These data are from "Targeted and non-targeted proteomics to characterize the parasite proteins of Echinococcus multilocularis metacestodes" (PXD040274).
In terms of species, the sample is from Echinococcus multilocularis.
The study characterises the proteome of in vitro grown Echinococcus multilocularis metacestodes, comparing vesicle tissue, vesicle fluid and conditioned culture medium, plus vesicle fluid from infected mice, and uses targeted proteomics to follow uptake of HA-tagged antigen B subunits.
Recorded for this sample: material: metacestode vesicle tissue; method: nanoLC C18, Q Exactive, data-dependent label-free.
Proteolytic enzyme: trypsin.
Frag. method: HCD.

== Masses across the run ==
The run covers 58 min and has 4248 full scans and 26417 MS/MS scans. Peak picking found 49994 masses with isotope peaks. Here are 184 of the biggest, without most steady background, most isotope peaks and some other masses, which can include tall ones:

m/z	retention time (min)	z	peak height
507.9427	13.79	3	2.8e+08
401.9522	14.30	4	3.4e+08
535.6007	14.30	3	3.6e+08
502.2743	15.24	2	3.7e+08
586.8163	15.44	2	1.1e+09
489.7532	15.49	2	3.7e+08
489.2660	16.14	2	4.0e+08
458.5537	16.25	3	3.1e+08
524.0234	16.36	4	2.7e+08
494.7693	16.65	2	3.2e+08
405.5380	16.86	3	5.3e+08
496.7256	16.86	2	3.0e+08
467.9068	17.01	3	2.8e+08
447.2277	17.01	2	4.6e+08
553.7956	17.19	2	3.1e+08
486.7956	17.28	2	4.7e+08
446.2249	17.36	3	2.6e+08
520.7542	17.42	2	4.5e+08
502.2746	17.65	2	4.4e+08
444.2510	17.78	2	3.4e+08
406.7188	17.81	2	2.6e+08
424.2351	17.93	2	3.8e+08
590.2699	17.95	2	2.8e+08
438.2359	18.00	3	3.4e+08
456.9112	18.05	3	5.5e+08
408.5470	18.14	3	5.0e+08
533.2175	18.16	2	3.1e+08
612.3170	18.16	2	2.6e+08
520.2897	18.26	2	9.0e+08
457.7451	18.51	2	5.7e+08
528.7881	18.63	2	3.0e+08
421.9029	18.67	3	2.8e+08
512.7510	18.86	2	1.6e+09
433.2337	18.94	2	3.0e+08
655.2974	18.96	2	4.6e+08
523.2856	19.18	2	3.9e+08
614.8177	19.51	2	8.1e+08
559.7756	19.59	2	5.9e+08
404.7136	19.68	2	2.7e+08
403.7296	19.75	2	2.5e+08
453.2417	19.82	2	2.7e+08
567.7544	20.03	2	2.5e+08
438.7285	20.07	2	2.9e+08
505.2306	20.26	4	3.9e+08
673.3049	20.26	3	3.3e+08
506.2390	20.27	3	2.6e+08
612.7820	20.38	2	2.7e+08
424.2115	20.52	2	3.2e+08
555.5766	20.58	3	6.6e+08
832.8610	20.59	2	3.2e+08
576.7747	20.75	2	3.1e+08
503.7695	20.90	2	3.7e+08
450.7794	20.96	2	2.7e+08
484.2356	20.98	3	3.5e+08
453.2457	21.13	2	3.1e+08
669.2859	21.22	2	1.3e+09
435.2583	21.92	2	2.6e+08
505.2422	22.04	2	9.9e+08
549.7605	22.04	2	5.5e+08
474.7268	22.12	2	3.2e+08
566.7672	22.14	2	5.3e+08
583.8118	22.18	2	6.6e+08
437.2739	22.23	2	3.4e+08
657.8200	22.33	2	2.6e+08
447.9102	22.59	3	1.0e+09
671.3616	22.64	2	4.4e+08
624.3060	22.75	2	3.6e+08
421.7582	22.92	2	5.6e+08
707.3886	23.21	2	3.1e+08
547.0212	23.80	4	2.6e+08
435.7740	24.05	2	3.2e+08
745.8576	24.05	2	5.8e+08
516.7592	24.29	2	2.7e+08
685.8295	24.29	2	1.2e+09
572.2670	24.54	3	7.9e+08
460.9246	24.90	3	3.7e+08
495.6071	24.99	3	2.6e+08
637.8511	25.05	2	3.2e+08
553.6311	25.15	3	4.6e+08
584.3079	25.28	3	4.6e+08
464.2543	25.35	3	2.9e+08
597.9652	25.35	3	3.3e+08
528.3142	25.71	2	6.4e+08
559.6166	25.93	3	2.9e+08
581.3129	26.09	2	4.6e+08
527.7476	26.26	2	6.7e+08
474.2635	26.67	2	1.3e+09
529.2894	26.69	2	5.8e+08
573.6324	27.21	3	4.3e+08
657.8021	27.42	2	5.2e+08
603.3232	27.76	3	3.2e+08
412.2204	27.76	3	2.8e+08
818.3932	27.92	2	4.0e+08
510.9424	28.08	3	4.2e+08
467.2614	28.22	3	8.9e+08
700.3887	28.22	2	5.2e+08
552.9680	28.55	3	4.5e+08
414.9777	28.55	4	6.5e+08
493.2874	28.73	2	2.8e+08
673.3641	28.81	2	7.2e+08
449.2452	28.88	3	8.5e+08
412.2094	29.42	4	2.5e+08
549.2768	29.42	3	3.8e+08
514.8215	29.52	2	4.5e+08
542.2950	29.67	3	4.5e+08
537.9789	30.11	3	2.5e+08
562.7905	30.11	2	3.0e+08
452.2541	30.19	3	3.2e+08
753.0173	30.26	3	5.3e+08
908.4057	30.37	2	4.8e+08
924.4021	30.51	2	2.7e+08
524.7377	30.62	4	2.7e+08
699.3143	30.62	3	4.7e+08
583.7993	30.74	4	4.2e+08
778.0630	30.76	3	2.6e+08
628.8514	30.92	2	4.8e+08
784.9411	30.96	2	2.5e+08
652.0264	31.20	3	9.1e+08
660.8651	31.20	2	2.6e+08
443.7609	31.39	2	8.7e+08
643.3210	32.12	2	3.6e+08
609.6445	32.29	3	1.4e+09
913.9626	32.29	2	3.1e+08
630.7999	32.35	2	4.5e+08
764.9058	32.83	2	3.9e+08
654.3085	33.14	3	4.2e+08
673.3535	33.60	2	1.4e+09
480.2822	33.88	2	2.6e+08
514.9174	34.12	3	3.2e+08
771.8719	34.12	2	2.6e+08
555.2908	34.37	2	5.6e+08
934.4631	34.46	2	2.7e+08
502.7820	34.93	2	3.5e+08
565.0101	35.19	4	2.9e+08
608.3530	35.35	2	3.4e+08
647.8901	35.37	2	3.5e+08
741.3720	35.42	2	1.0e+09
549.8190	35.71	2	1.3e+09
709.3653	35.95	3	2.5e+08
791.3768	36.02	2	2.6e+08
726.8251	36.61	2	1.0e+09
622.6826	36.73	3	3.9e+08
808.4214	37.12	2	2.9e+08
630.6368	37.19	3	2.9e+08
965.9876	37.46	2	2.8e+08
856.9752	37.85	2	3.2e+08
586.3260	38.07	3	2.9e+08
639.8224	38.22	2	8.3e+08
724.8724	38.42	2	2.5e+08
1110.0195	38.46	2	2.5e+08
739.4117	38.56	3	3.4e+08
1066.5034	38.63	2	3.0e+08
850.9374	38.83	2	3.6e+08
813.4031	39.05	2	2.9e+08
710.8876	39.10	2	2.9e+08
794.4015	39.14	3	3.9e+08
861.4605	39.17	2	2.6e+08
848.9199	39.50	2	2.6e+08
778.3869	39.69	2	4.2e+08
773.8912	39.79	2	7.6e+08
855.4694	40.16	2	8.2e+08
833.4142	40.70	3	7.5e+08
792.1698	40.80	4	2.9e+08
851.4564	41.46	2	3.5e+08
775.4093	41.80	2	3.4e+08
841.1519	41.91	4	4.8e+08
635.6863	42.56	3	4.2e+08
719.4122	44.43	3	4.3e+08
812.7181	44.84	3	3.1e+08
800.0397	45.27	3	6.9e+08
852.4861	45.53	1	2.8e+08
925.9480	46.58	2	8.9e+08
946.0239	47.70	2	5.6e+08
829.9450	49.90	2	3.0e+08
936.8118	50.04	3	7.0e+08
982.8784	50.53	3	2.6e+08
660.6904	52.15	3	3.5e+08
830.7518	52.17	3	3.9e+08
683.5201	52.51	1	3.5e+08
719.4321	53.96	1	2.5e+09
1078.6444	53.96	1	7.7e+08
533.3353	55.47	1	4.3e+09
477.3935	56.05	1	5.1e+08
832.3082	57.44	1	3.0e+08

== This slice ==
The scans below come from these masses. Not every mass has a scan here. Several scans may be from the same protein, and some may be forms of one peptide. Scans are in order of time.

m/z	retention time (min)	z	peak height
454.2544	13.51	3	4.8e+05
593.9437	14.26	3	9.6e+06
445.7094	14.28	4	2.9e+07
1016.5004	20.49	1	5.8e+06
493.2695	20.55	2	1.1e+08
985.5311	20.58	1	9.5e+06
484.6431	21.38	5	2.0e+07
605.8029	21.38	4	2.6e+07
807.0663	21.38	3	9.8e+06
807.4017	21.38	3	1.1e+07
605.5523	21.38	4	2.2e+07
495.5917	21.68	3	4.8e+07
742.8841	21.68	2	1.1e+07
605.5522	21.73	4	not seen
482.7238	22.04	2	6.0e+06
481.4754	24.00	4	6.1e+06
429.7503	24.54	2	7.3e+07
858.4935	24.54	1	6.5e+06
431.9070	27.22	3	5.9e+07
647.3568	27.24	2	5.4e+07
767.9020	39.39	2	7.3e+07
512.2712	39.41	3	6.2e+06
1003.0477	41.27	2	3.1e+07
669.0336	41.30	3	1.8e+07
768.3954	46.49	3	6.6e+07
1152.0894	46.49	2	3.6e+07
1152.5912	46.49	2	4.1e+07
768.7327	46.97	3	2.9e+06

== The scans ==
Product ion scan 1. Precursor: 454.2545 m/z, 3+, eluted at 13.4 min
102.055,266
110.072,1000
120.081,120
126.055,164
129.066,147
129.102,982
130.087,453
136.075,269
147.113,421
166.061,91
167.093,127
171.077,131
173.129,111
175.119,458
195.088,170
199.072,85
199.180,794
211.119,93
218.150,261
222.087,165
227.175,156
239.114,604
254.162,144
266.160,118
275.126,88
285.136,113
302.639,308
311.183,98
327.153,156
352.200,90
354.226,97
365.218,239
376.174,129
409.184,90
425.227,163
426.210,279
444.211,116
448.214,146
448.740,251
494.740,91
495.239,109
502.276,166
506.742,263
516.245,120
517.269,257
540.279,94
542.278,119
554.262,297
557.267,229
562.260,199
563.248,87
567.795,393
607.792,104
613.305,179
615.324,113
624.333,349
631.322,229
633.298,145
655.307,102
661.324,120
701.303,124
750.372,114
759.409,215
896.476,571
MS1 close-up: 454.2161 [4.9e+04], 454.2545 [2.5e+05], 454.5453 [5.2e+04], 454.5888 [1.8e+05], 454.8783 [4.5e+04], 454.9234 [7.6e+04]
Ions assigned: [(147.113, "y1 +K"), (218.150, "y2 +A"), (365.218, "y3 +F"), (502.276, "y4 +H"), (631.322, "y5 +E"), (759.409, "y6 +K"), (896.476, "y7 +H"), (448.740, "y7²⁺"), (517.269, "y8²⁺ +H"), (567.795, "y9²⁺ +T"), (624.333, "y10²⁺ +L"), (227.175, "b2 +LL"), (129.102, "y1-H2O"), (130.087, "y1-NH3"), (613.305, "y5-H2O"), (615.324, "y10-H2O²⁺"), (199.180, "a2"), (211.119, "int(TH-CO)"), (239.114, "int(TH)"), (266.160, "int(HK)"), (275.126, "int(HH)"), (285.136, "int(HF)"), (352.200, "int(LTH)"), (376.174, "int(THH)"), (102.055, "imm(E)"), (110.072, "imm(H)"), (120.081, "imm(F)")]
Rank 1: LLTHHKEHFAK
How sure: very high
Apparently also in the isolation window: RPGNEM(+15.99)VNSADR, charge 3, m/z 454.55; its peaks: y1 175.119, b2 254.162, b3 311.183, b4 425.227, y4 448.214, y5 562.260, y6 661.324, b6 701.303

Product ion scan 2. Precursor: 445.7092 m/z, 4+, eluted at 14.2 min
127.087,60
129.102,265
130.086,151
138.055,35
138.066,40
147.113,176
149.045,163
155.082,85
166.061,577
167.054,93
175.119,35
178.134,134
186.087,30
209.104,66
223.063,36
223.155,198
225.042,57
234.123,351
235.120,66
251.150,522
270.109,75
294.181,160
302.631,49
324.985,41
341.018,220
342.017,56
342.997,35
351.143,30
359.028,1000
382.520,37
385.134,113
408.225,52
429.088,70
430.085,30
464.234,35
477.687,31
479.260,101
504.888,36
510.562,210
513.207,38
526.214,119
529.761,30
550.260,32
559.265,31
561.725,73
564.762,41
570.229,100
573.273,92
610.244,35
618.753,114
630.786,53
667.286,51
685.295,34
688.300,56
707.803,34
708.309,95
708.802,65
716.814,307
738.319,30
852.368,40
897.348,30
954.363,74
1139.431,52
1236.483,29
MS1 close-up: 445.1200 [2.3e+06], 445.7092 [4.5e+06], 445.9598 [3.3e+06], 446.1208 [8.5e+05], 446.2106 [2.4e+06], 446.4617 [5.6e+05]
Ions assigned: [(147.113, "y1 +K"), (294.181, "y2 +F"), (408.225, "y3 +N"), (479.260, "y4 +A"), (529.761, "y9²⁺"), (573.273, "y10²⁺ +S"), (382.520, "y10³⁺"), (630.786, "y11²⁺ +D"), (688.300, "y12²⁺ +D"), (716.814, "y13²⁺ +G"), (510.562, "y14³⁺ +P"), (251.150, "b2 +IH"), (129.102, "y1-H2O"), (130.086, "y1-NH3"), (564.762, "y10-NH3²⁺"), (707.803, "y13-H2O²⁺"), (223.155, "a2"), (270.109, "int(PGD)"), (385.134, "int(PGDD)")]
Rank 1: IHPGDDSGRHNDANFK
How sure: very high

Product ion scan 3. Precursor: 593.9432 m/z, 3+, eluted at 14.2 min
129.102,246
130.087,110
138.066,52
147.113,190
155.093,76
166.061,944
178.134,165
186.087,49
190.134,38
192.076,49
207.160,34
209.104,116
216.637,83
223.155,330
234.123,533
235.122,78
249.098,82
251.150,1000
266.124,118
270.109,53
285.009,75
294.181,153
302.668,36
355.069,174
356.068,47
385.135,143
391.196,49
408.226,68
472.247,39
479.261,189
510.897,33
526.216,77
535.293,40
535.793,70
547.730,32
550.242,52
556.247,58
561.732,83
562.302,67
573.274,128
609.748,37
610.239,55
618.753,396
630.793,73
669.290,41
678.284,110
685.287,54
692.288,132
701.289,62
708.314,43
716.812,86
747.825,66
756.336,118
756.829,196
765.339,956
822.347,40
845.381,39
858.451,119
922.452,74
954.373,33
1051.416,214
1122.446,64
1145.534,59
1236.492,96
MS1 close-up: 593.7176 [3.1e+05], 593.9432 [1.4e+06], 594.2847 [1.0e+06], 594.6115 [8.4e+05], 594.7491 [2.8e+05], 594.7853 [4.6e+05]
Same neutral mass as scan 2, in a different charge state and at about the same time. Recurring here: that scan's b2, y1, y2, y3, y4, y10²⁺, y11²⁺ and y13²⁺.
Ions assigned: [(147.113, "y1 +K"), (294.181, "y2 +F"), (408.226, "y3 +N"), (479.261, "y4 +A"), (845.381, "y7 +HND"), (1145.534, "y10 +SGR"), (573.274, "y10²⁺"), (630.793, "y11²⁺ +D"), (716.812, "y13²⁺ +GD"), (765.339, "y14²⁺ +P"), (556.247, "y15³⁺ +H"), (251.150, "b2 +IH"), (129.102, "y1-H2O"), (130.087, "y1-NH3"), (391.196, "y3-NH3"), (756.336, "y14-H2O²⁺"), (756.829, "y14-NH3²⁺"), (678.284, "b13-NH3²⁺"), (223.155, "a2"), (186.087, "int(AN)"), (270.109, "int(PGD)"), (385.135, "int(PGDD)")]
Rank 1: IHPGDDSGRHNDANFK
How sure: very high

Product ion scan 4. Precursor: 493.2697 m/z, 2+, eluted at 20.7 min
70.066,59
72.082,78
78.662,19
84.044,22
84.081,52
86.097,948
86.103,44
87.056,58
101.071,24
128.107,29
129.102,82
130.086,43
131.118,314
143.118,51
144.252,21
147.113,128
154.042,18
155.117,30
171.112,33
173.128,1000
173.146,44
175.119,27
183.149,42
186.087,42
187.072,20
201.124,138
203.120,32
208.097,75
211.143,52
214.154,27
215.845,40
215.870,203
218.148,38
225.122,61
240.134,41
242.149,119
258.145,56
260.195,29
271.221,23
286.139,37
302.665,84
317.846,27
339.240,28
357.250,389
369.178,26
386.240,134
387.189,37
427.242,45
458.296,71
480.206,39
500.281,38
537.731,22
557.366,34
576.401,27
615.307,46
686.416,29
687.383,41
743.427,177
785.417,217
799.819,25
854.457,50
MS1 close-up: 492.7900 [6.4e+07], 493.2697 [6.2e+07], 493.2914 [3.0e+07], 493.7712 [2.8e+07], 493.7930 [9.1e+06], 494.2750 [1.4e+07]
Ions assigned: [(147.113, "y1 +K"), (218.148, "y2 +A"), (386.240, "y4 +PA"), (500.281, "y5 +N"), (615.307, "y6 +D"), (785.417, "y8 +GI"), (201.124, "b2 +SI"), (258.145, "b3 +G"), (129.102, "y1-H2O"), (130.086, "y1-NH3"), (240.134, "b3-H2O"), (173.128, "a2"), (143.118, "int(IG-CO)"), (171.112, "int(IG)"), (286.139, "int(GID)"), (70.066, "imm(P)"), (84.081, "imm(K-NH3)"), (86.097, "imm(L/I)"), (87.056, "imm(N)")]
Rank 1: SIGIDNPAAK
How sure: very high
Apparently also in the isolation window: LQGEVTPLK, charge 2, m/z 492.79; its peaks: b2 242.149, y2 260.195, y3 357.250, y4 458.296, y5 557.366, y7 743.427

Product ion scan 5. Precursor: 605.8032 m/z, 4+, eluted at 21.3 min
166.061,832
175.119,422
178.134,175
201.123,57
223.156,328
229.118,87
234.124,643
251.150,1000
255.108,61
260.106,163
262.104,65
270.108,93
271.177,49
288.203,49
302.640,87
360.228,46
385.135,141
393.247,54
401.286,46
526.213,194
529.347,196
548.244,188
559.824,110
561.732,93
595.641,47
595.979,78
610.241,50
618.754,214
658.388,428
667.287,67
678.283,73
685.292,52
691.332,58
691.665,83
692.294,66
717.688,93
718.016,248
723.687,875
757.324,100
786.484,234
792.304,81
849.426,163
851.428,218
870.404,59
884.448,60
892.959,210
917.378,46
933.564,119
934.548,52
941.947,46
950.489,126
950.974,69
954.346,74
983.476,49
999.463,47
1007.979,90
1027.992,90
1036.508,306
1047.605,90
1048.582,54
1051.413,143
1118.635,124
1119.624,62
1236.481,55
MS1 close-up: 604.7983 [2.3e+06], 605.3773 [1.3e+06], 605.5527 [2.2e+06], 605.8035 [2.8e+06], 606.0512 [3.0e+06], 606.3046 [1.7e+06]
Ions assigned: [(175.119, "y1 +R"), (288.203, "y2 +L"), (401.286, "y3 +L"), (529.347, "y4 +Q"), (658.388, "y5 +E"), (786.484, "y6 +K"), (933.564, "y7 +F"), (1047.605, "y8 +N"), (1118.635, "y9 +A"), (559.824, "y9²⁺"), (892.959, "y15²⁺"), (595.641, "y15³⁺"), (950.489, "y16²⁺ +D"), (1007.979, "y17²⁺ +D"), (1036.508, "y18²⁺ +G"), (691.332, "y18³⁺"), (723.687, "y19³⁺ +P"), (251.150, "b2 +IH"), (271.177, "y2-NH3"), (884.448, "y15-NH3²⁺"), (941.947, "y16-NH3²⁺"), (999.463, "y17-NH3²⁺"), (1027.992, "y18-NH3²⁺"), (678.283, "b13-NH3²⁺"), (223.156, "a2"), (270.108, "int(PGD)"), (385.135, "int(PGDD)"), (595.979, "y15³⁺ 13C"), (691.665, "y18³⁺ 13C")]
Rank 1: IHPGDDSGRHNDANFKEQLLR selected as M+1
How sure: very high

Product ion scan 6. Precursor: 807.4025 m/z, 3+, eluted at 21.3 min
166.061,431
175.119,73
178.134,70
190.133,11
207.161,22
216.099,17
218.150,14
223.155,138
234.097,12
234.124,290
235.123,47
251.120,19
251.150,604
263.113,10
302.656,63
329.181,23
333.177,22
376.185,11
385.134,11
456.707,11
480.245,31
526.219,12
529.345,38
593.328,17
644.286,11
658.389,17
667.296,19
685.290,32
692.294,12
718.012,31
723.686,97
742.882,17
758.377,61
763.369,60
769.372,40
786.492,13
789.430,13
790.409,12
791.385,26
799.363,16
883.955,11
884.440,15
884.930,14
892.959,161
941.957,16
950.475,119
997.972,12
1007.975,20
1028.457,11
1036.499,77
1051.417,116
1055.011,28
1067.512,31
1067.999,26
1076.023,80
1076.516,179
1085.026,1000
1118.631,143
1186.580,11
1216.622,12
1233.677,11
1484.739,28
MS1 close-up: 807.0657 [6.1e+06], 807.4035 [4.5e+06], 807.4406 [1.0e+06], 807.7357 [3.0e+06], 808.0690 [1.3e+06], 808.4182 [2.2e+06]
Ions assigned: [(175.119, "y1 +R"), (529.345, "y4 +QLL"), (658.389, "y5 +E"), (1118.631, "y9"), (742.882, "y12²⁺ +HND"), (892.959, "y15²⁺ +SGR"), (950.475, "y16²⁺ +D"), (1036.499, "y18²⁺ +GD"), (1085.026, "y19²⁺ +P"), (723.686, "y19³⁺"), (769.372, "y20³⁺ +H"), (251.150, "b2 +IH"), (1216.622, "y10-NH3"), (883.955, "y15-H2O²⁺"), (884.440, "y15-NH3²⁺"), (941.957, "y16-NH3²⁺"), (1076.023, "y19-H2O²⁺"), (1076.516, "y19-NH3²⁺"), (223.155, "a2"), (385.134, "int(PGDD)")]
Rank 1: IHPGDDSGRHNDANFKEQLLR selected as M+1
How sure: very high

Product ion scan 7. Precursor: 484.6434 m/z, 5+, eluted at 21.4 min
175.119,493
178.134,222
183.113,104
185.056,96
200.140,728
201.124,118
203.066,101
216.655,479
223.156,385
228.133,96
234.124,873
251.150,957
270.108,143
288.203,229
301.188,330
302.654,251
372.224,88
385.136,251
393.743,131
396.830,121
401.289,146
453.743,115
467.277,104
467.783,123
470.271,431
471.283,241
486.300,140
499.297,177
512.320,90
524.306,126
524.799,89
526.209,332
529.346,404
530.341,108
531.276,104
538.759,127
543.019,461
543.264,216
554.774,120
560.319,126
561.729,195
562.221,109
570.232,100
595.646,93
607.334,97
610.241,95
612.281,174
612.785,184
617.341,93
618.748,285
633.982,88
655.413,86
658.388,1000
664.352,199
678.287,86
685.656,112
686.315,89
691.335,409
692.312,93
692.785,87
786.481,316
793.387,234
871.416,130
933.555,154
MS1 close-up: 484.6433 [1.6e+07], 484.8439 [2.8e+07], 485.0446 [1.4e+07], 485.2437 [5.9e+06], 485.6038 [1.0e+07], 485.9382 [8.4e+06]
Against scan 3, the neutral mass is about 639.37 Da heavier. Shared peaks include that scan's b2. Moved by the same mass: that scan's y1 to 786.481 (y6 here), y2 to 933.555 (y7 here).
Ions assigned: [(175.119, "y1 +R"), (288.203, "y2 +L"), (401.289, "y3 +L"), (529.346, "y4 +Q"), (658.388, "y5 +E"), (786.481, "y6 +K"), (393.743, "y6²⁺"), (933.555, "y7 +F"), (467.277, "y7²⁺"), (524.306, "y8²⁺ +N"), (617.341, "y10²⁺ +DA"), (595.646, "y15³⁺"), (633.982, "y16³⁺ +D"), (691.335, "y18³⁺ +GD"), (251.150, "b2 +IH"), (512.320, "y4-NH3"), (678.287, "b13-NH3²⁺"), (223.156, "a2"), (270.108, "int(PGD)"), (385.136, "int(PGDD)"), (467.783, "y7²⁺ 13C")]
Rank 1: IHPGDDSGRHNDANFKEQLLR
How sure: very high

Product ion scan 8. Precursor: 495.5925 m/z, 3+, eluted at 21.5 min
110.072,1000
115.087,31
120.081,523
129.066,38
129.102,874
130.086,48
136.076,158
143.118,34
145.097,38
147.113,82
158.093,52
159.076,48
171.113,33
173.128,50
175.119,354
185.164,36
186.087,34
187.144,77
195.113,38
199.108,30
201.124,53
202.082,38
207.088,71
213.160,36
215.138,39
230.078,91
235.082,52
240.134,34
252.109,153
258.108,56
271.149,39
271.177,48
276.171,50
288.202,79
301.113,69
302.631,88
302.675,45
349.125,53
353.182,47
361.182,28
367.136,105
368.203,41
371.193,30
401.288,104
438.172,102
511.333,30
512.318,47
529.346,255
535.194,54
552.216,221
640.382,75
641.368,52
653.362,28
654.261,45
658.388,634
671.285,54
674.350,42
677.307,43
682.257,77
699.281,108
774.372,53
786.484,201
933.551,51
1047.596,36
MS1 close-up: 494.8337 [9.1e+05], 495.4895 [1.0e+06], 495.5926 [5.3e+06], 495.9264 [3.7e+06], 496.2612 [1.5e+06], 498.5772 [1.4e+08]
Relative to scan 7, the neutral mass is about 934.42 Da lighter. The peaks in common include scan 7's y1, y2, y3, y4, y5, y6 and y7.
Ions assigned: [(175.119, "y1 +R"), (288.202, "y2 +L"), (401.288, "y3 +L"), (529.346, "y4 +Q"), (658.388, "y5 +E"), (786.484, "y6 +K"), (933.551, "y7 +F"), (1047.596, "y8 +N"), (674.350, "y11²⁺ +NDA"), (252.109, "b2 +HN"), (367.136, "b3 +D"), (438.172, "b4 +A"), (552.216, "b5 +N"), (699.281, "b6 +F"), (158.093, "y1-NH3"), (271.177, "y2-NH3"), (511.333, "y4-H2O"), (512.318, "y4-NH3"), (640.382, "y5-H2O"), (641.368, "y5-NH3"), (235.082, "b2-NH3"), (349.125, "b3-H2O"), (535.194, "b5-NH3"), (682.257, "b6-NH3"), (671.285, "a6"), (186.087, "int(AN)"), (202.082, "int(ND-CO)"), (230.078, "int(ND)"), (258.108, "int(EQ)"), (276.171, "int(FK)"), (301.113, "int(NDA)"), (353.182, "int(EQL-H2O)"), (371.193, "int(EQL)"), (110.072, "imm(H)"), (120.081, "imm(F)")]
Rank 1: HNDANFKEQLLR
How sure: very high

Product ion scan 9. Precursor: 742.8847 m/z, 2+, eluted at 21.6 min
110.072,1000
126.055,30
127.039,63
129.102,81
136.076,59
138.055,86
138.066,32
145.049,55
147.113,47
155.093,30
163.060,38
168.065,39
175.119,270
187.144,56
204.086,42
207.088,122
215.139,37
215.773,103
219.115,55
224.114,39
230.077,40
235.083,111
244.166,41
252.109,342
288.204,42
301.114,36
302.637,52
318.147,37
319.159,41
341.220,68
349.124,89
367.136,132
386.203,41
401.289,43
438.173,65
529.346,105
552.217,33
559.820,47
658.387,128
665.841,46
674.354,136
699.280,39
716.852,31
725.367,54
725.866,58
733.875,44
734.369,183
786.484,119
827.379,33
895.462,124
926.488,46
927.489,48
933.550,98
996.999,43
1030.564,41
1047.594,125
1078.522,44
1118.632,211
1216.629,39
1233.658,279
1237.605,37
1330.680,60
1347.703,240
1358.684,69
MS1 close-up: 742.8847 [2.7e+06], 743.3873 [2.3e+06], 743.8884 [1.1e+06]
The same neutral mass as scan 8, at another charge and at about the same time. The peaks in common include scan 8's y2, y3, y4, y5, y6, y7, y8 and y11²⁺.
Ions assigned: [(175.119, "y1 +R"), (288.204, "y2 +L"), (401.289, "y3 +L"), (529.346, "y4 +Q"), (658.387, "y5 +E"), (786.484, "y6 +K"), (933.550, "y7 +F"), (1047.594, "y8 +N"), (1118.632, "y9 +A"), (559.820, "y9²⁺"), (1233.658, "y10 +D"), (1347.703, "y11 +N"), (674.354, "y11²⁺"), (252.109, "b2 +HN"), (367.136, "b3 +D"), (438.173, "b4 +A"), (552.217, "b5 +N"), (699.280, "b6 +F"), (827.379, "b7 +K"), (1030.564, "y8-NH3"), (1216.629, "y10-NH3"), (1330.680, "y11-NH3"), (665.841, "y11-NH3²⁺"), (235.083, "b2-NH3"), (349.124, "b3-H2O"), (224.114, "a2"), (733.875, "parent-H2O²⁺"), (734.369, "parent-NH3²⁺"), (230.077, "int(ND)"), (301.114, "int(NDA)"), (386.203, "int(KEQ)"), (110.072, "imm(H)")]
Rank 1: HNDANFKEQLLR
How sure: very high

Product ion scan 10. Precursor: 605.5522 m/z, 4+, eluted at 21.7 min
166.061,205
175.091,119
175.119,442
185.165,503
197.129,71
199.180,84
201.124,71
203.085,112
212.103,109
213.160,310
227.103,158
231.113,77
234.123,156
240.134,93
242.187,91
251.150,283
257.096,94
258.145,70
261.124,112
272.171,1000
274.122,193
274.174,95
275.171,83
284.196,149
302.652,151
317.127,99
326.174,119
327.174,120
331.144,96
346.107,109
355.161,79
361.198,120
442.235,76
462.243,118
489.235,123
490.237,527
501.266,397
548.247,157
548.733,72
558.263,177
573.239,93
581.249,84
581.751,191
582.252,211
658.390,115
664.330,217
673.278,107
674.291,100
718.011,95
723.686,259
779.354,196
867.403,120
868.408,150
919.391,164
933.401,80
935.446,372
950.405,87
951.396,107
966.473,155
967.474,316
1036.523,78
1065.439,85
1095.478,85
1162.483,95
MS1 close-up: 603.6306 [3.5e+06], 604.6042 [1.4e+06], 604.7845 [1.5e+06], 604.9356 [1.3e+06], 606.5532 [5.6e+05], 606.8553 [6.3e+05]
Same neutral mass as scan 7, at another charge and at about the same time. The peaks in common include scan 7's b2, y1 and y5.
Ions assigned: [(175.119, "y1 +R"), (658.390, "y5"), (723.686, "y19³⁺"), (251.150, "b2 +IH")]
Rank 1: IHPGDDSGRHNDANFKEQLLR
How sure: low

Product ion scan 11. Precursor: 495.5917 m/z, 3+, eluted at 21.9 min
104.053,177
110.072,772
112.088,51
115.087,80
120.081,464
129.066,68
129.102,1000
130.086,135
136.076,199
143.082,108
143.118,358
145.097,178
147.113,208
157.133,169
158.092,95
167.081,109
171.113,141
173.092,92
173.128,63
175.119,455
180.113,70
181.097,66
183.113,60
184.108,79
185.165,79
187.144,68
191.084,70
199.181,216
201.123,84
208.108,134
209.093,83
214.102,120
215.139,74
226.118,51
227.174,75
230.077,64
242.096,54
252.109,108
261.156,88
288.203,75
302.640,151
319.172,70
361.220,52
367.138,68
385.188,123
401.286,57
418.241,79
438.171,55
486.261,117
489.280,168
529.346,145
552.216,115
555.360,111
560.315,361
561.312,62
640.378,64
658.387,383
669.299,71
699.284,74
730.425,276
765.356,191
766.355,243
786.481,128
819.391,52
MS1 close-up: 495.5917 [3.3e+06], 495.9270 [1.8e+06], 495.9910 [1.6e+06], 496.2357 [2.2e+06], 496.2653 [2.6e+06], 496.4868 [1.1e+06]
Same neutral mass as scan 9, at another charge and at about the same time. The peaks in common include scan 9's b5, b6, y1, y2, y3, y4, y5 and y6.
Ions assigned: [(175.119, "y1 +R"), (288.203, "y2 +L"), (401.286, "y3 +L"), (529.346, "y4 +Q"), (658.387, "y5 +E"), (786.481, "y6 +K"), (252.109, "b2 +HN"), (367.138, "b3 +D"), (438.171, "b4 +A"), (552.216, "b5 +N"), (699.284, "b6 +F"), (158.092, "y1-NH3"), (640.378, "y5-H2O"), (110.072, "imm(H)"), (112.088, "imm(R-NH3)"), (120.081, "imm(F)")]
Rank 1: HNDANFKEQLLR
How sure: very high

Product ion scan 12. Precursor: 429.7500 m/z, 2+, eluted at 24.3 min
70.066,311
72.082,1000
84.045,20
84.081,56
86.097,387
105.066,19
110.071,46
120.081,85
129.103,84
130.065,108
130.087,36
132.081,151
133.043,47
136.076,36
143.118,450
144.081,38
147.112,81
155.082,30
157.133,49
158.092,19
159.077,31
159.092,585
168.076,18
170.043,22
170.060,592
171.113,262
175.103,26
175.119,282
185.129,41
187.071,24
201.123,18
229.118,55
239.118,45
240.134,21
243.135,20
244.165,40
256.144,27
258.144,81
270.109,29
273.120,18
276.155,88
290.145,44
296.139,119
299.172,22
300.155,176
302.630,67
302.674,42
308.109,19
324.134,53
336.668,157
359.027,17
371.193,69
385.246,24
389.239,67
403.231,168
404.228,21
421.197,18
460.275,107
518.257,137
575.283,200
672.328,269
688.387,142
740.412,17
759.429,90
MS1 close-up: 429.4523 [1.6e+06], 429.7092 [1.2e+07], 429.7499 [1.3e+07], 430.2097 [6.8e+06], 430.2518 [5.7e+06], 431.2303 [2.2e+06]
Ions assigned: [(147.112, "y1 +K"), (276.155, "y2 +E"), (389.239, "y3 +L"), (460.275, "y4 +A"), (688.387, "y6 +LD"), (759.429, "y7 +A"), (171.113, "b2 +VA"), (129.103, "y1-H2O"), (130.087, "y1-NH3"), (258.144, "y2-H2O"), (143.118, "a2"), (300.155, "int(ALD)"), (371.193, "int(ALDA)"), (72.082, "imm(V)"), (84.045, "imm(E-H2O)"), (84.081, "imm(K-NH3)"), (86.097, "imm(L/I)")]
Rank 1: VALDALEK
How sure: very high

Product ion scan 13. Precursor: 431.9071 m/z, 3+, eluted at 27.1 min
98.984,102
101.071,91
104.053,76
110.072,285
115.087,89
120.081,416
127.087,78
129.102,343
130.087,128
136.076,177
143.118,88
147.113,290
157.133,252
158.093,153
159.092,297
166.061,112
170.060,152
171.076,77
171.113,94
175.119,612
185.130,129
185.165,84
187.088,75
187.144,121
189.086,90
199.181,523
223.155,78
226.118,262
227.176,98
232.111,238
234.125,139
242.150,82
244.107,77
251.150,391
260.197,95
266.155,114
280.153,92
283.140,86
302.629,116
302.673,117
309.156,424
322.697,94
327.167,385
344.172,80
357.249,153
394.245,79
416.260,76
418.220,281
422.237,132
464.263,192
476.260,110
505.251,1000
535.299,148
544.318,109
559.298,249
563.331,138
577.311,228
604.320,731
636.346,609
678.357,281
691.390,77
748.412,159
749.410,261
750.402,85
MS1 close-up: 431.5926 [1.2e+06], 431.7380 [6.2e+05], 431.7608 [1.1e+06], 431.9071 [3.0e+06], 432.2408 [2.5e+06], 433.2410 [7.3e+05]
Ions assigned: [(175.119, "y1 +R"), (418.220, "y3 +GW"), (505.251, "y4 +S"), (604.320, "y5 +V"), (251.150, "b2 +LH"), (476.260, "b4 +PQ"), (577.311, "b5 +T"), (158.093, "y1-NH3"), (344.172, "y2-NH3"), (559.298, "b5-H2O"), (280.153, "b5-H2O²⁺"), (223.155, "a2"), (309.156, "int(PQT-H2O)"), (327.167, "int(PQT)"), (101.071, "imm(Q)"), (110.072, "imm(H)"), (159.092, "imm(W)")]
Rank 1: LHPQTIVSGWR
How sure: very high

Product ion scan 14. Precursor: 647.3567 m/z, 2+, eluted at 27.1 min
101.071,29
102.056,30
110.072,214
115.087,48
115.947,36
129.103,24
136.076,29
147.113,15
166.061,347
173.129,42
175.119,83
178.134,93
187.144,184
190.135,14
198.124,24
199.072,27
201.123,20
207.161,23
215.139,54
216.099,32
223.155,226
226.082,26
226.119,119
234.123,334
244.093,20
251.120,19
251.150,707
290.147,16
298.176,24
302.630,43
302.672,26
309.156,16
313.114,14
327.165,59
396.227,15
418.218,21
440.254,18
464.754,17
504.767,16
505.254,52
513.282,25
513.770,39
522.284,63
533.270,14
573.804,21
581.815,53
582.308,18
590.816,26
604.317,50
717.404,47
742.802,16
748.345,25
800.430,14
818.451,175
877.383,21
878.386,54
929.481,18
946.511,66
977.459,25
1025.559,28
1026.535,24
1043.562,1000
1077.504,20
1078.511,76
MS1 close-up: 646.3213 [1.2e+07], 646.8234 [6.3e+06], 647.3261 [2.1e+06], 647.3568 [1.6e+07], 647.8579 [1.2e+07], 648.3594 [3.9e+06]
Same neutral mass as scan 13, in a different charge state and at about the same time. The peaks in common include that scan's b2, y1, y3, y4 and y5.
Ions assigned: [(175.119, "y1 +R"), (418.218, "y3 +GW"), (505.254, "y4 +S"), (604.317, "y5 +V"), (717.404, "y6 +I"), (818.451, "y7 +T"), (946.511, "y8 +Q"), (1043.562, "y9 +P"), (522.284, "y9²⁺"), (590.816, "y10²⁺ +H"), (251.150, "b2 +LH"), (929.481, "y8-NH3"), (464.754, "y8-H2O²⁺"), (1025.559, "y9-H2O"), (1026.535, "y9-NH3"), (513.282, "y9-H2O²⁺"), (513.770, "y9-NH3²⁺"), (223.155, "a2"), (187.144, "int(TI-CO)"), (198.124, "int(PQ-CO)"), (215.139, "int(TI)"), (226.119, "int(PQ)"), (309.156, "int(PQT-H2O)"), (327.165, "int(PQT)"), (440.254, "int(PQTI)"), (101.071, "imm(Q)"), (110.072, "imm(H)")]
Rank 1: LHPQTIVSGWR
How sure: very high

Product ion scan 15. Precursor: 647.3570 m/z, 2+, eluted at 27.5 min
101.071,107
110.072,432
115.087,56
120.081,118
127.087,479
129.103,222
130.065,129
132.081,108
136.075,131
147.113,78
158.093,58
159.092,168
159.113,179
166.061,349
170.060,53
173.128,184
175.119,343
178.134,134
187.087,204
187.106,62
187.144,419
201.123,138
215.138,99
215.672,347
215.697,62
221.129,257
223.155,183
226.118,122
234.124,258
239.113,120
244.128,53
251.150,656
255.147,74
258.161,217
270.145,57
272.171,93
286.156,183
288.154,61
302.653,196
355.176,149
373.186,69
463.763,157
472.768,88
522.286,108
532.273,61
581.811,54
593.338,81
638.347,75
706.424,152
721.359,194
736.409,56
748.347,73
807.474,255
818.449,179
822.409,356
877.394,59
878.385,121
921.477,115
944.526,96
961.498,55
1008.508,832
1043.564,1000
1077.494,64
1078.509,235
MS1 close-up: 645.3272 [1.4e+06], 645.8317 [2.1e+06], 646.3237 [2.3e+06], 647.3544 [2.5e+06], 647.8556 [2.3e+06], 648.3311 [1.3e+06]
Same precursor as scan 14 and at about the same time. The peaks in common include scan 14's b2, y1, y7, y9 and y9²⁺.
Ions assigned: [(175.119, "y1 +R"), (818.449, "y7"), (1043.564, "y9 +PQ"), (522.286, "y9²⁺"), (251.150, "b2 +LH"), (158.093, "y1-NH3"), (581.811, "y10-H2O²⁺"), (223.155, "a2"), (638.347, "parent-H2O²⁺"), (226.118, "int(VSG-H2O)"), (244.128, "int(VSG)"), (101.071, "imm(Q)"), (110.072, "imm(H)"), (159.092, "imm(W)")]
Rank 1: LHPQTIVSGWR
How sure: high

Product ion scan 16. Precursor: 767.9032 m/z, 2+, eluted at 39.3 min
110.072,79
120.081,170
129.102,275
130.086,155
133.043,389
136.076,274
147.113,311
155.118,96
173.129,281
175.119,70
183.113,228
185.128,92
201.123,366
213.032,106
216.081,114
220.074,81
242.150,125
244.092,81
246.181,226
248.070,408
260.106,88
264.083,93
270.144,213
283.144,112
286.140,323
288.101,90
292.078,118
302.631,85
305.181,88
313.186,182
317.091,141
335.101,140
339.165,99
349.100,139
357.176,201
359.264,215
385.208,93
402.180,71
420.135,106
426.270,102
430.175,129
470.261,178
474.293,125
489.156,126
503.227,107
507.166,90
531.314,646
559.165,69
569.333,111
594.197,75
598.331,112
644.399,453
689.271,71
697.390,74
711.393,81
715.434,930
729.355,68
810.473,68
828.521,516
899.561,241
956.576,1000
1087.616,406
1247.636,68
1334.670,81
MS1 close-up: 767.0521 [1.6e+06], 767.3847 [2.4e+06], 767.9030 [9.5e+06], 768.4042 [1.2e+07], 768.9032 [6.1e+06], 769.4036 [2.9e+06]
Ions assigned: [(147.113, "y1 +K"), (246.181, "y2 +V"), (359.264, "y3 +L"), (474.293, "y4 +D"), (531.314, "y5 +G"), (644.399, "y6 +I"), (715.434, "y7 +A"), (828.521, "y8 +I"), (899.561, "y9 +A"), (956.576, "y10 +G"), (1087.616, "y11 +M"), (1247.636, "y12 +C(+57.02)"), (1334.670, "y13 +S"), (201.123, "b2 +LS"), (129.102, "y1-H2O"), (130.086, "y1-NH3"), (183.113, "b2-H2O"), (270.144, "b3-H2O"), (430.175, "b4-H2O"), (689.271, "b7-H2O"), (173.129, "a2"), (185.128, "int(AI)"), (220.074, "int(SC(+57.02)-CO)"), (242.150, "int(GAI)"), (248.070, "int(SC(+57.02))"), (260.106, "int(MGA)"), (264.083, "int(C(+57.02)M-CO)"), (286.140, "int(IGD)"), (292.078, "int(C(+57.02)M)"), (313.186, "int(GAIA)"), (317.091, "int(SSC(+57.02)-H2O)"), (335.101, "int(SSC(+57.02))"), (349.100, "int(C(+57.02)MG)"), (357.176, "int(AIGD)"), (385.208, "int(GDLV)"), (420.135, "int(C(+57.02)MGA)"), (133.043, "imm(C(cam))")]
Rank 1: LSSC(+57.02)MGAIAIGDLVK
How sure: very high

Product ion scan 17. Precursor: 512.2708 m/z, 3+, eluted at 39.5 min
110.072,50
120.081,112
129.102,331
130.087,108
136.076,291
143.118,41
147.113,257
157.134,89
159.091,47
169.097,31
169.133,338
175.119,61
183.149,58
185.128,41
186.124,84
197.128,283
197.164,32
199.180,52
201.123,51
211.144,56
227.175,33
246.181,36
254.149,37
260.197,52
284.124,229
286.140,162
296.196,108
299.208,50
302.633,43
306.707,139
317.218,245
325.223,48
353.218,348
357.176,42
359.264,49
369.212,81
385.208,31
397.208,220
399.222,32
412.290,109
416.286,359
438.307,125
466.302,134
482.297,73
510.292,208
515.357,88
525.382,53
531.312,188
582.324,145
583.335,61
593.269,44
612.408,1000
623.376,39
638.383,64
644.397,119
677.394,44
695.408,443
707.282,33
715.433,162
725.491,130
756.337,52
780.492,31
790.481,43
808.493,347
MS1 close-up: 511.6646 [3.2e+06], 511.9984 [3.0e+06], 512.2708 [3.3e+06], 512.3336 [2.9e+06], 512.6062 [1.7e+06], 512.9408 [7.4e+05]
Same neutral mass as scan 16, at another charge and at about the same time. The peaks in common include scan 16's b2, y1, y2, y3, y5, y6 and y7.
Ions assigned: [(147.113, "y1 +K"), (246.181, "y2 +V"), (359.264, "y3 +L"), (531.312, "y5 +GD"), (644.397, "y6 +I"), (715.433, "y7 +A"), (201.123, "b2 +LS"), (707.282, "b7"), (129.102, "y1-H2O"), (130.087, "y1-NH3")]
Rank 1: LSSC(+57.02)MGAIAIGDLVK
How sure: high

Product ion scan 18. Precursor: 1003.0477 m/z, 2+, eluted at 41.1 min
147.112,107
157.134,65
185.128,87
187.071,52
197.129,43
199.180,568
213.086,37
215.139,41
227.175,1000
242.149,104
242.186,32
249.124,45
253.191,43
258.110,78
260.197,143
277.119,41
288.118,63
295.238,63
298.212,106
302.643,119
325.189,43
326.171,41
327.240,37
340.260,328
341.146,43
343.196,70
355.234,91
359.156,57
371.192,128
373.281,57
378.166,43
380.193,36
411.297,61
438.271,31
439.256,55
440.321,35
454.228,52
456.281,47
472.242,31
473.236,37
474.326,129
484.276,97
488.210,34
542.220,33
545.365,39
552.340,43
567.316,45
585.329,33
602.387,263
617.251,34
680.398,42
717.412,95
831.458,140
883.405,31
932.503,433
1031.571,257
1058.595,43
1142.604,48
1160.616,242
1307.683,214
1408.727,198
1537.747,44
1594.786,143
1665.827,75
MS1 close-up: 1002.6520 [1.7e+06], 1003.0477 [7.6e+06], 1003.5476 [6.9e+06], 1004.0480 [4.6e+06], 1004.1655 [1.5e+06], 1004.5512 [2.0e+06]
Ions assigned: [(147.112, "y1 +K"), (260.197, "y2 +L"), (373.281, "y3 +I"), (474.326, "y4 +T"), (545.365, "y5 +A"), (602.387, "y6 +G"), (717.412, "y7 +D"), (831.458, "y8 +N"), (932.503, "y9 +T"), (1031.571, "y10 +V"), (1160.616, "y11 +E"), (1307.683, "y12 +F"), (1408.727, "y13 +T"), (1594.786, "y15 +GE"), (1665.827, "y16 +A"), (227.175, "b2 +IL"), (340.260, "b3 +L"), (411.297, "b4 +A"), (242.186, "y2-H2O"), (1142.604, "y11-H2O"), (680.398, "b7-H2O"), (199.180, "a2"), (157.134, "int(LA-CO)"), (185.128, "int(LA)"), (187.071, "int(GE)"), (197.129, "int(TI-H2O)"), (215.139, "int(TI)"), (242.149, "int(LAG)"), (249.124, "int(TF)"), (258.110, "int(AGE)"), (277.119, "int(FE)"), (288.118, "int(GET)"), (298.212, "int(LLA)"), (343.196, "int(GATI)"), (355.234, "int(LLAG)"), (359.156, "int(AGET)"), (371.192, "int(LAGE)"), (378.166, "int(ETF)")]
Rank 1: ILLAGETFEVTNDGATILK
How sure: very high

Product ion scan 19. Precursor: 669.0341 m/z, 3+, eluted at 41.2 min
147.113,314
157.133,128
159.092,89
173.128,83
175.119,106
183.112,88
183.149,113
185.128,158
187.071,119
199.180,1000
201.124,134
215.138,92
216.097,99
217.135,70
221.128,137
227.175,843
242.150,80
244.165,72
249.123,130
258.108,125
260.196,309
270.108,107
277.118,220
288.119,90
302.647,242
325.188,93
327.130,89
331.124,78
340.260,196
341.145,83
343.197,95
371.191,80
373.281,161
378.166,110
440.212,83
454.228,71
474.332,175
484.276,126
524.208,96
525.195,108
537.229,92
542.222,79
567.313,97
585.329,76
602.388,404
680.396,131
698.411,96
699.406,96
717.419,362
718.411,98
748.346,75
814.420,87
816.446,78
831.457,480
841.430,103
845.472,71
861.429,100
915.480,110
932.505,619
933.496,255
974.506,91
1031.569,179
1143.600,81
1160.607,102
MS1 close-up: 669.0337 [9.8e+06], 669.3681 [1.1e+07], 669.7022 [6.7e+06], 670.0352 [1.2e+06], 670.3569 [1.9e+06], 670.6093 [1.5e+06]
The same neutral mass as scan 18, at another charge and at about the same time. Shared peaks include that scan's y3, y4, y6, y7, y8, y9, y10 and y11.
Ions assigned: [(147.113, "y1 +K"), (260.196, "y2 +L"), (373.281, "y3 +I"), (474.332, "y4 +T"), (602.388, "y6 +GA"), (717.419, "y7 +D"), (831.457, "y8 +N"), (932.505, "y9 +T"), (1031.569, "y10 +V"), (1160.607, "y11 +E"), (227.175, "b2 +IL"), (340.260, "b3 +L"), (698.411, "b7"), (845.472, "b8 +F"), (974.506, "b9 +E"), (699.406, "y7-H2O"), (814.420, "y8-NH3"), (915.480, "y9-NH3"), (1143.600, "y11-NH3"), (680.396, "b7-H2O"), (199.180, "a2"), (157.133, "int(LA-CO)"), (173.128, "int(VT-CO)"), (183.112, "int(VT-H2O)"), (185.128, "int(LA)"), (187.071, "int(GE)"), (201.124, "int(VT)"), (215.138, "int(TI)"), (216.097, "int(TN)"), (221.128, "int(TF-CO)"), (242.150, "int(LAG)"), (249.123, "int(TF)"), (258.108, "int(AGE)"), (270.108, "int(GET-H2O)"), (277.118, "int(FE)"), (288.119, "int(GET)"), (331.124, "int(TND)"), (343.197, "int(GATI)"), (371.191, "int(LAGE)"), (378.166, "int(ETF)")]
Rank 1: ILLAGETFEVTNDGATILK
How sure: very high

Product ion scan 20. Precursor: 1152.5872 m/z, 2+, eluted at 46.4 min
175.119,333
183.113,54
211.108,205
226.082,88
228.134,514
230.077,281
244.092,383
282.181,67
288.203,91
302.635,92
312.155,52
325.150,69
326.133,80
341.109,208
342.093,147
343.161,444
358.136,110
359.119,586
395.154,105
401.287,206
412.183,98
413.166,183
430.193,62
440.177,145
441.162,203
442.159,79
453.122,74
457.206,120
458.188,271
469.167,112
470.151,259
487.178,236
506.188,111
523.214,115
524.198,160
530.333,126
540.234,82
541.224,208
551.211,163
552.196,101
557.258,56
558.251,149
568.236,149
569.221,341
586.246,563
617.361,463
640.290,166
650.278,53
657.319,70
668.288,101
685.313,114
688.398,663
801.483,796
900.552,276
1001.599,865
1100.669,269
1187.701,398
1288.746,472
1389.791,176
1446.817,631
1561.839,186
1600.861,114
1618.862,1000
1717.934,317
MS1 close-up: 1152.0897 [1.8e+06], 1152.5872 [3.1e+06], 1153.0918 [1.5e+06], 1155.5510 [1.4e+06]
Ions assigned: [(175.119, "y1 +R"), (288.203, "y2 +L"), (401.287, "y3 +L"), (530.333, "y4 +E"), (617.361, "y5 +S"), (688.398, "y6 +A"), (801.483, "y7 +L"), (900.552, "y8 +V"), (1001.599, "y9 +T"), (1100.669, "y10 +V"), (1187.701, "y11 +S"), (1288.746, "y12 +T"), (1389.791, "y13 +T"), (1446.817, "y14 +G"), (1561.839, "y15 +D"), (1618.862, "y16 +G"), (1717.934, "y17 +V"), (228.134, "b2 +VQ"), (343.161, "b3 +D"), (457.206, "b4 +N"), (586.246, "b5 +E"), (685.313, "b6 +V"), (1600.861, "y16-H2O"), (211.108, "b2-NH3"), (325.150, "b3-H2O"), (326.133, "b3-NH3"), (440.177, "b4-NH3"), (568.236, "b5-H2O"), (569.221, "b5-NH3"), (668.288, "b6-NH3"), (558.251, "a5"), (657.319, "a6"), (230.077, "int(DN)"), (244.092, "int(QD)"), (341.109, "int(DNE-H2O)"), (358.136, "int(QDN)"), (359.119, "int(DNE)"), (458.188, "int(DNEV)"), (487.178, "int(QDNE)")]
Rank 1: VQDNEVGDGTTSVTVLASELLR selected as M+1
How sure: very high

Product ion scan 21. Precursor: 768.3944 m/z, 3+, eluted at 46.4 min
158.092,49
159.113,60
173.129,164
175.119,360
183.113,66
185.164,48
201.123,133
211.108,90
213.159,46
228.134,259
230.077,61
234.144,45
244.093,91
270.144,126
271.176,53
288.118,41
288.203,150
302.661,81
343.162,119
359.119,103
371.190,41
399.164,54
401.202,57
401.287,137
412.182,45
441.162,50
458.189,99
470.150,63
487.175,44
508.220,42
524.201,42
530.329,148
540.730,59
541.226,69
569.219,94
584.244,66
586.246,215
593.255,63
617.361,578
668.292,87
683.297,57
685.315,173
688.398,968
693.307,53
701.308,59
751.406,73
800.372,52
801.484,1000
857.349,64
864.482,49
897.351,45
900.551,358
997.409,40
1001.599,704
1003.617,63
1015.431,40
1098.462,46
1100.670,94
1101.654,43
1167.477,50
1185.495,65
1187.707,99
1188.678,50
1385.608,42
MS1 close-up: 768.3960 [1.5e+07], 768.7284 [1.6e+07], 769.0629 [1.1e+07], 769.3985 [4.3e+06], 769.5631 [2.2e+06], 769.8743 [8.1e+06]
Ions assigned: [(175.119, "y1 +R"), (288.203, "y2 +L"), (401.287, "y3 +L"), (530.329, "y4 +E"), (617.361, "y5 +S"), (688.398, "y6 +A"), (801.484, "y7 +L"), (900.551, "y8 +V"), (1001.599, "y9 +T"), (1100.670, "y10 +V"), (1187.707, "y11 +S"), (228.134, "b2 +VQ"), (343.162, "b3 +D"), (586.246, "b5 +NE"), (685.315, "b6 +V"), (1015.431, "b10"), (158.092, "y1-NH3"), (271.176, "y2-NH3"), (211.108, "b2-NH3"), (569.219, "b5-NH3"), (668.292, "b6-NH3"), (897.351, "b9-NH3"), (1098.462, "b11-H2O"), (1185.495, "b12-H2O"), (1385.608, "b14-H2O"), (173.129, "int(VT-CO)"), (183.113, "int(VT-H2O)"), (185.164, "int(VL-CO)"), (201.123, "int(VT)"), (213.159, "int(VL)"), (230.077, "int(DN)"), (244.093, "int(QD)"), (288.118, "int(ASE)"), (359.119, "int(DNE)"), (401.202, "int(LASE)"), (458.189, "int(DNEV)"), (487.175, "int(QDNE)")]
Rank 1: VQDNEVGDGTTSVTVLASELLR
How sure: very high

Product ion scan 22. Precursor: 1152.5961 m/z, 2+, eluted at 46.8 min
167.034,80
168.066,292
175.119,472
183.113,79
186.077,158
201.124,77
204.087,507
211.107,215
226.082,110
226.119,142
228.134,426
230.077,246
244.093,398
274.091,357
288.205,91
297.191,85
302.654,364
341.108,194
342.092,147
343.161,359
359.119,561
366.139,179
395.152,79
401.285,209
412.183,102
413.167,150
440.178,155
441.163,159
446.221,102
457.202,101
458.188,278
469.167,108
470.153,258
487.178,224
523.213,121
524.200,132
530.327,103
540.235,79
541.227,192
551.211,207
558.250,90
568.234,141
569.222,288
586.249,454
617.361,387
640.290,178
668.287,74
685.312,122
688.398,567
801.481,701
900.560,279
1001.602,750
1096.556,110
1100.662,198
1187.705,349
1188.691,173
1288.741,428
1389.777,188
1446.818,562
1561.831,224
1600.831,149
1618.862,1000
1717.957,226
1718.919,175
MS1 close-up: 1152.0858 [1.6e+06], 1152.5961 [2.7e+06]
Ions assigned: [(175.119, "y1 +R"), (288.205, "y2 +L"), (401.285, "y3 +L"), (530.327, "y4 +E"), (617.361, "y5 +S"), (688.398, "y6 +A"), (801.481, "y7 +L"), (900.560, "y8 +V"), (1001.602, "y9 +T"), (1100.662, "y10 +V"), (1187.705, "y11 +S"), (1288.741, "y12 +T"), (1389.777, "y13 +T"), (1446.818, "y14 +G"), (1561.831, "y15 +D"), (1618.862, "y16 +G"), (1717.957, "y17 +V"), (228.134, "b2 +VQ"), (343.161, "b3 +D"), (457.202, "b4 +N"), (586.249, "b5 +E"), (685.312, "b6 +V"), (1600.831, "y16-H2O"), (211.107, "b2-NH3"), (440.178, "b4-NH3"), (568.234, "b5-H2O"), (569.222, "b5-NH3"), (668.287, "b6-NH3"), (558.250, "a5"), (183.113, "int(VT-H2O)"), (201.124, "int(VT)"), (230.077, "int(DN)"), (244.093, "int(QD)"), (341.108, "int(DNE-H2O)"), (359.119, "int(DNE)"), (458.188, "int(DNEV)"), (487.178, "int(QDNE)")]
Rank 1: VQDNEVGDGTTSVTVLASELLR selected as M+1
How sure: very high

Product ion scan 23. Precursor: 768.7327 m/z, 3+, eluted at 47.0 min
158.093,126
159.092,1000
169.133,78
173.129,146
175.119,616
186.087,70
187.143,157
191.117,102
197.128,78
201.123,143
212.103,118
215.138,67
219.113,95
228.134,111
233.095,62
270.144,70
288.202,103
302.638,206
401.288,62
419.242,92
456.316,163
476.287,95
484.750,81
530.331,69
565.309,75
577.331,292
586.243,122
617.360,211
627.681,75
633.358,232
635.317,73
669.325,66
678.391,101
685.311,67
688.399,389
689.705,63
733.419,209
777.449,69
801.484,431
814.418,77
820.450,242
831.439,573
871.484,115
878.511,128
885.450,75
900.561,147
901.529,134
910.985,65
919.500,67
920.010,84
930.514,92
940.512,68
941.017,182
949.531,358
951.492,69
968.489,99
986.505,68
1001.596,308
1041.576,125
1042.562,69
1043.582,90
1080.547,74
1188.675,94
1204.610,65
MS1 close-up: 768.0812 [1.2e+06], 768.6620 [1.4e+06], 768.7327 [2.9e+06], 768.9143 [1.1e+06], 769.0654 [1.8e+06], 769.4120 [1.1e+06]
Ions assigned: [(175.119, "y1 +R"), (288.202, "y2 +L"), (401.288, "y3 +L"), (530.331, "y4 +E"), (617.360, "y5 +S"), (688.399, "y6 +A"), (801.484, "y7 +L"), (900.561, "y8 +V"), (1001.596, "y9 +T"), (228.134, "b2 +VQ"), (586.243, "b5 +DNE"), (685.311, "b6 +V"), (158.093, "y1-NH3")]
Rank 1: VQDNEVGDGTTSVTVLASELLR selected as M+1
How sure: very high

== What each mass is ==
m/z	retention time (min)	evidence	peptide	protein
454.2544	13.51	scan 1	LLTHHKEHFAK	T-complex protein 1 subunit beta (A0A068Y3Z8)
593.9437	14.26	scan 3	IHPGDDSGRHNDANFK	T-complex protein 1 subunit beta (A0A068Y3Z8)
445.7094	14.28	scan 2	IHPGDDSGRHNDANFK	T-complex protein 1 subunit beta (A0A068Y3Z8)
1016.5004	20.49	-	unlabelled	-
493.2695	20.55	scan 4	SIGIDNPAAK	T-complex protein 1 subunit beta (A0A068Y3Z8)
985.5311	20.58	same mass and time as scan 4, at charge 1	SIGIDNPAAK	T-complex protein 1 subunit beta (A0A068Y3Z8)
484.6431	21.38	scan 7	IHPGDDSGRHNDANFKEQLLR	T-complex protein 1 subunit beta (A0A068Y3Z8)
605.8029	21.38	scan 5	IHPGDDSGRHNDANFKEQLLR selected as M+1	T-complex protein 1 subunit beta (A0A068Y3Z8)
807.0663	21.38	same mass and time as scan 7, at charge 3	IHPGDDSGRHNDANFKEQLLR	T-complex protein 1 subunit beta (A0A068Y3Z8)
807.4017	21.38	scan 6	IHPGDDSGRHNDANFKEQLLR selected as M+1	T-complex protein 1 subunit beta (A0A068Y3Z8)
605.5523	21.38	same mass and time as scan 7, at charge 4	IHPGDDSGRHNDANFKEQLLR	T-complex protein 1 subunit beta (A0A068Y3Z8)
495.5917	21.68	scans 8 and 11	HNDANFKEQLLR	T-complex protein 1 subunit beta (A0A068Y3Z8)
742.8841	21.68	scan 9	HNDANFKEQLLR	T-complex protein 1 subunit beta (A0A068Y3Z8)
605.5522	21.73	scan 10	IHPGDDSGRHNDANFKEQLLR (uncertain)	T-complex protein 1 subunit beta (A0A068Y3Z8), if the peptide is right
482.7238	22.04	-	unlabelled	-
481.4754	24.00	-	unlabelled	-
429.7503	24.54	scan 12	VALDALEK	T-complex protein 1 subunit beta (A0A068Y3Z8)
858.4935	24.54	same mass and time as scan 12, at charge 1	VALDALEK	T-complex protein 1 subunit beta (A0A068Y3Z8)
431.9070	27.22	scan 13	LHPQTIVSGWR	T-complex protein 1 subunit beta (A0A068Y3Z8)
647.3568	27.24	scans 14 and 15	LHPQTIVSGWR	T-complex protein 1 subunit beta (A0A068Y3Z8)
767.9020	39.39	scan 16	LSSC(+57.02)MGAIAIGDLVK	T-complex protein 1 subunit beta (A0A068Y3Z8)
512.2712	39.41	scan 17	LSSC(+57.02)MGAIAIGDLVK	T-complex protein 1 subunit beta (A0A068Y3Z8)
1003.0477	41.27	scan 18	ILLAGETFEVTNDGATILK	T-complex protein 1 subunit beta (A0A068Y3Z8)
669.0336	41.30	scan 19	ILLAGETFEVTNDGATILK	T-complex protein 1 subunit beta (A0A068Y3Z8)
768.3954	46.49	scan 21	VQDNEVGDGTTSVTVLASELLR	T-complex protein 1 subunit beta (A0A068Y3Z8)
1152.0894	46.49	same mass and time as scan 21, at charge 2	VQDNEVGDGTTSVTVLASELLR	T-complex protein 1 subunit beta (A0A068Y3Z8)
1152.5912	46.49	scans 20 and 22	VQDNEVGDGTTSVTVLASELLR selected as M+1	T-complex protein 1 subunit beta (A0A068Y3Z8)
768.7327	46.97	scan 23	VQDNEVGDGTTSVTVLASELLR selected as M+1	T-complex protein 1 subunit beta (A0A068Y3Z8)

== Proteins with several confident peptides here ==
- Scans 1, 2, 3, 4, 5, 6, 7, 8, 9, 11, 12, 13, 14, 15, 16, 17, 18, 19, 20, 21, 22 and 23: 10 peptides of T-complex protein 1 subunit beta (EmuJ_000702700, A0A068Y3Z8). These scans cover residues 104-118, 129-157, 165-186, 196-206, 211-218, 222-242 and 252-262 of its 614 residues. Scan 10 may belong here too.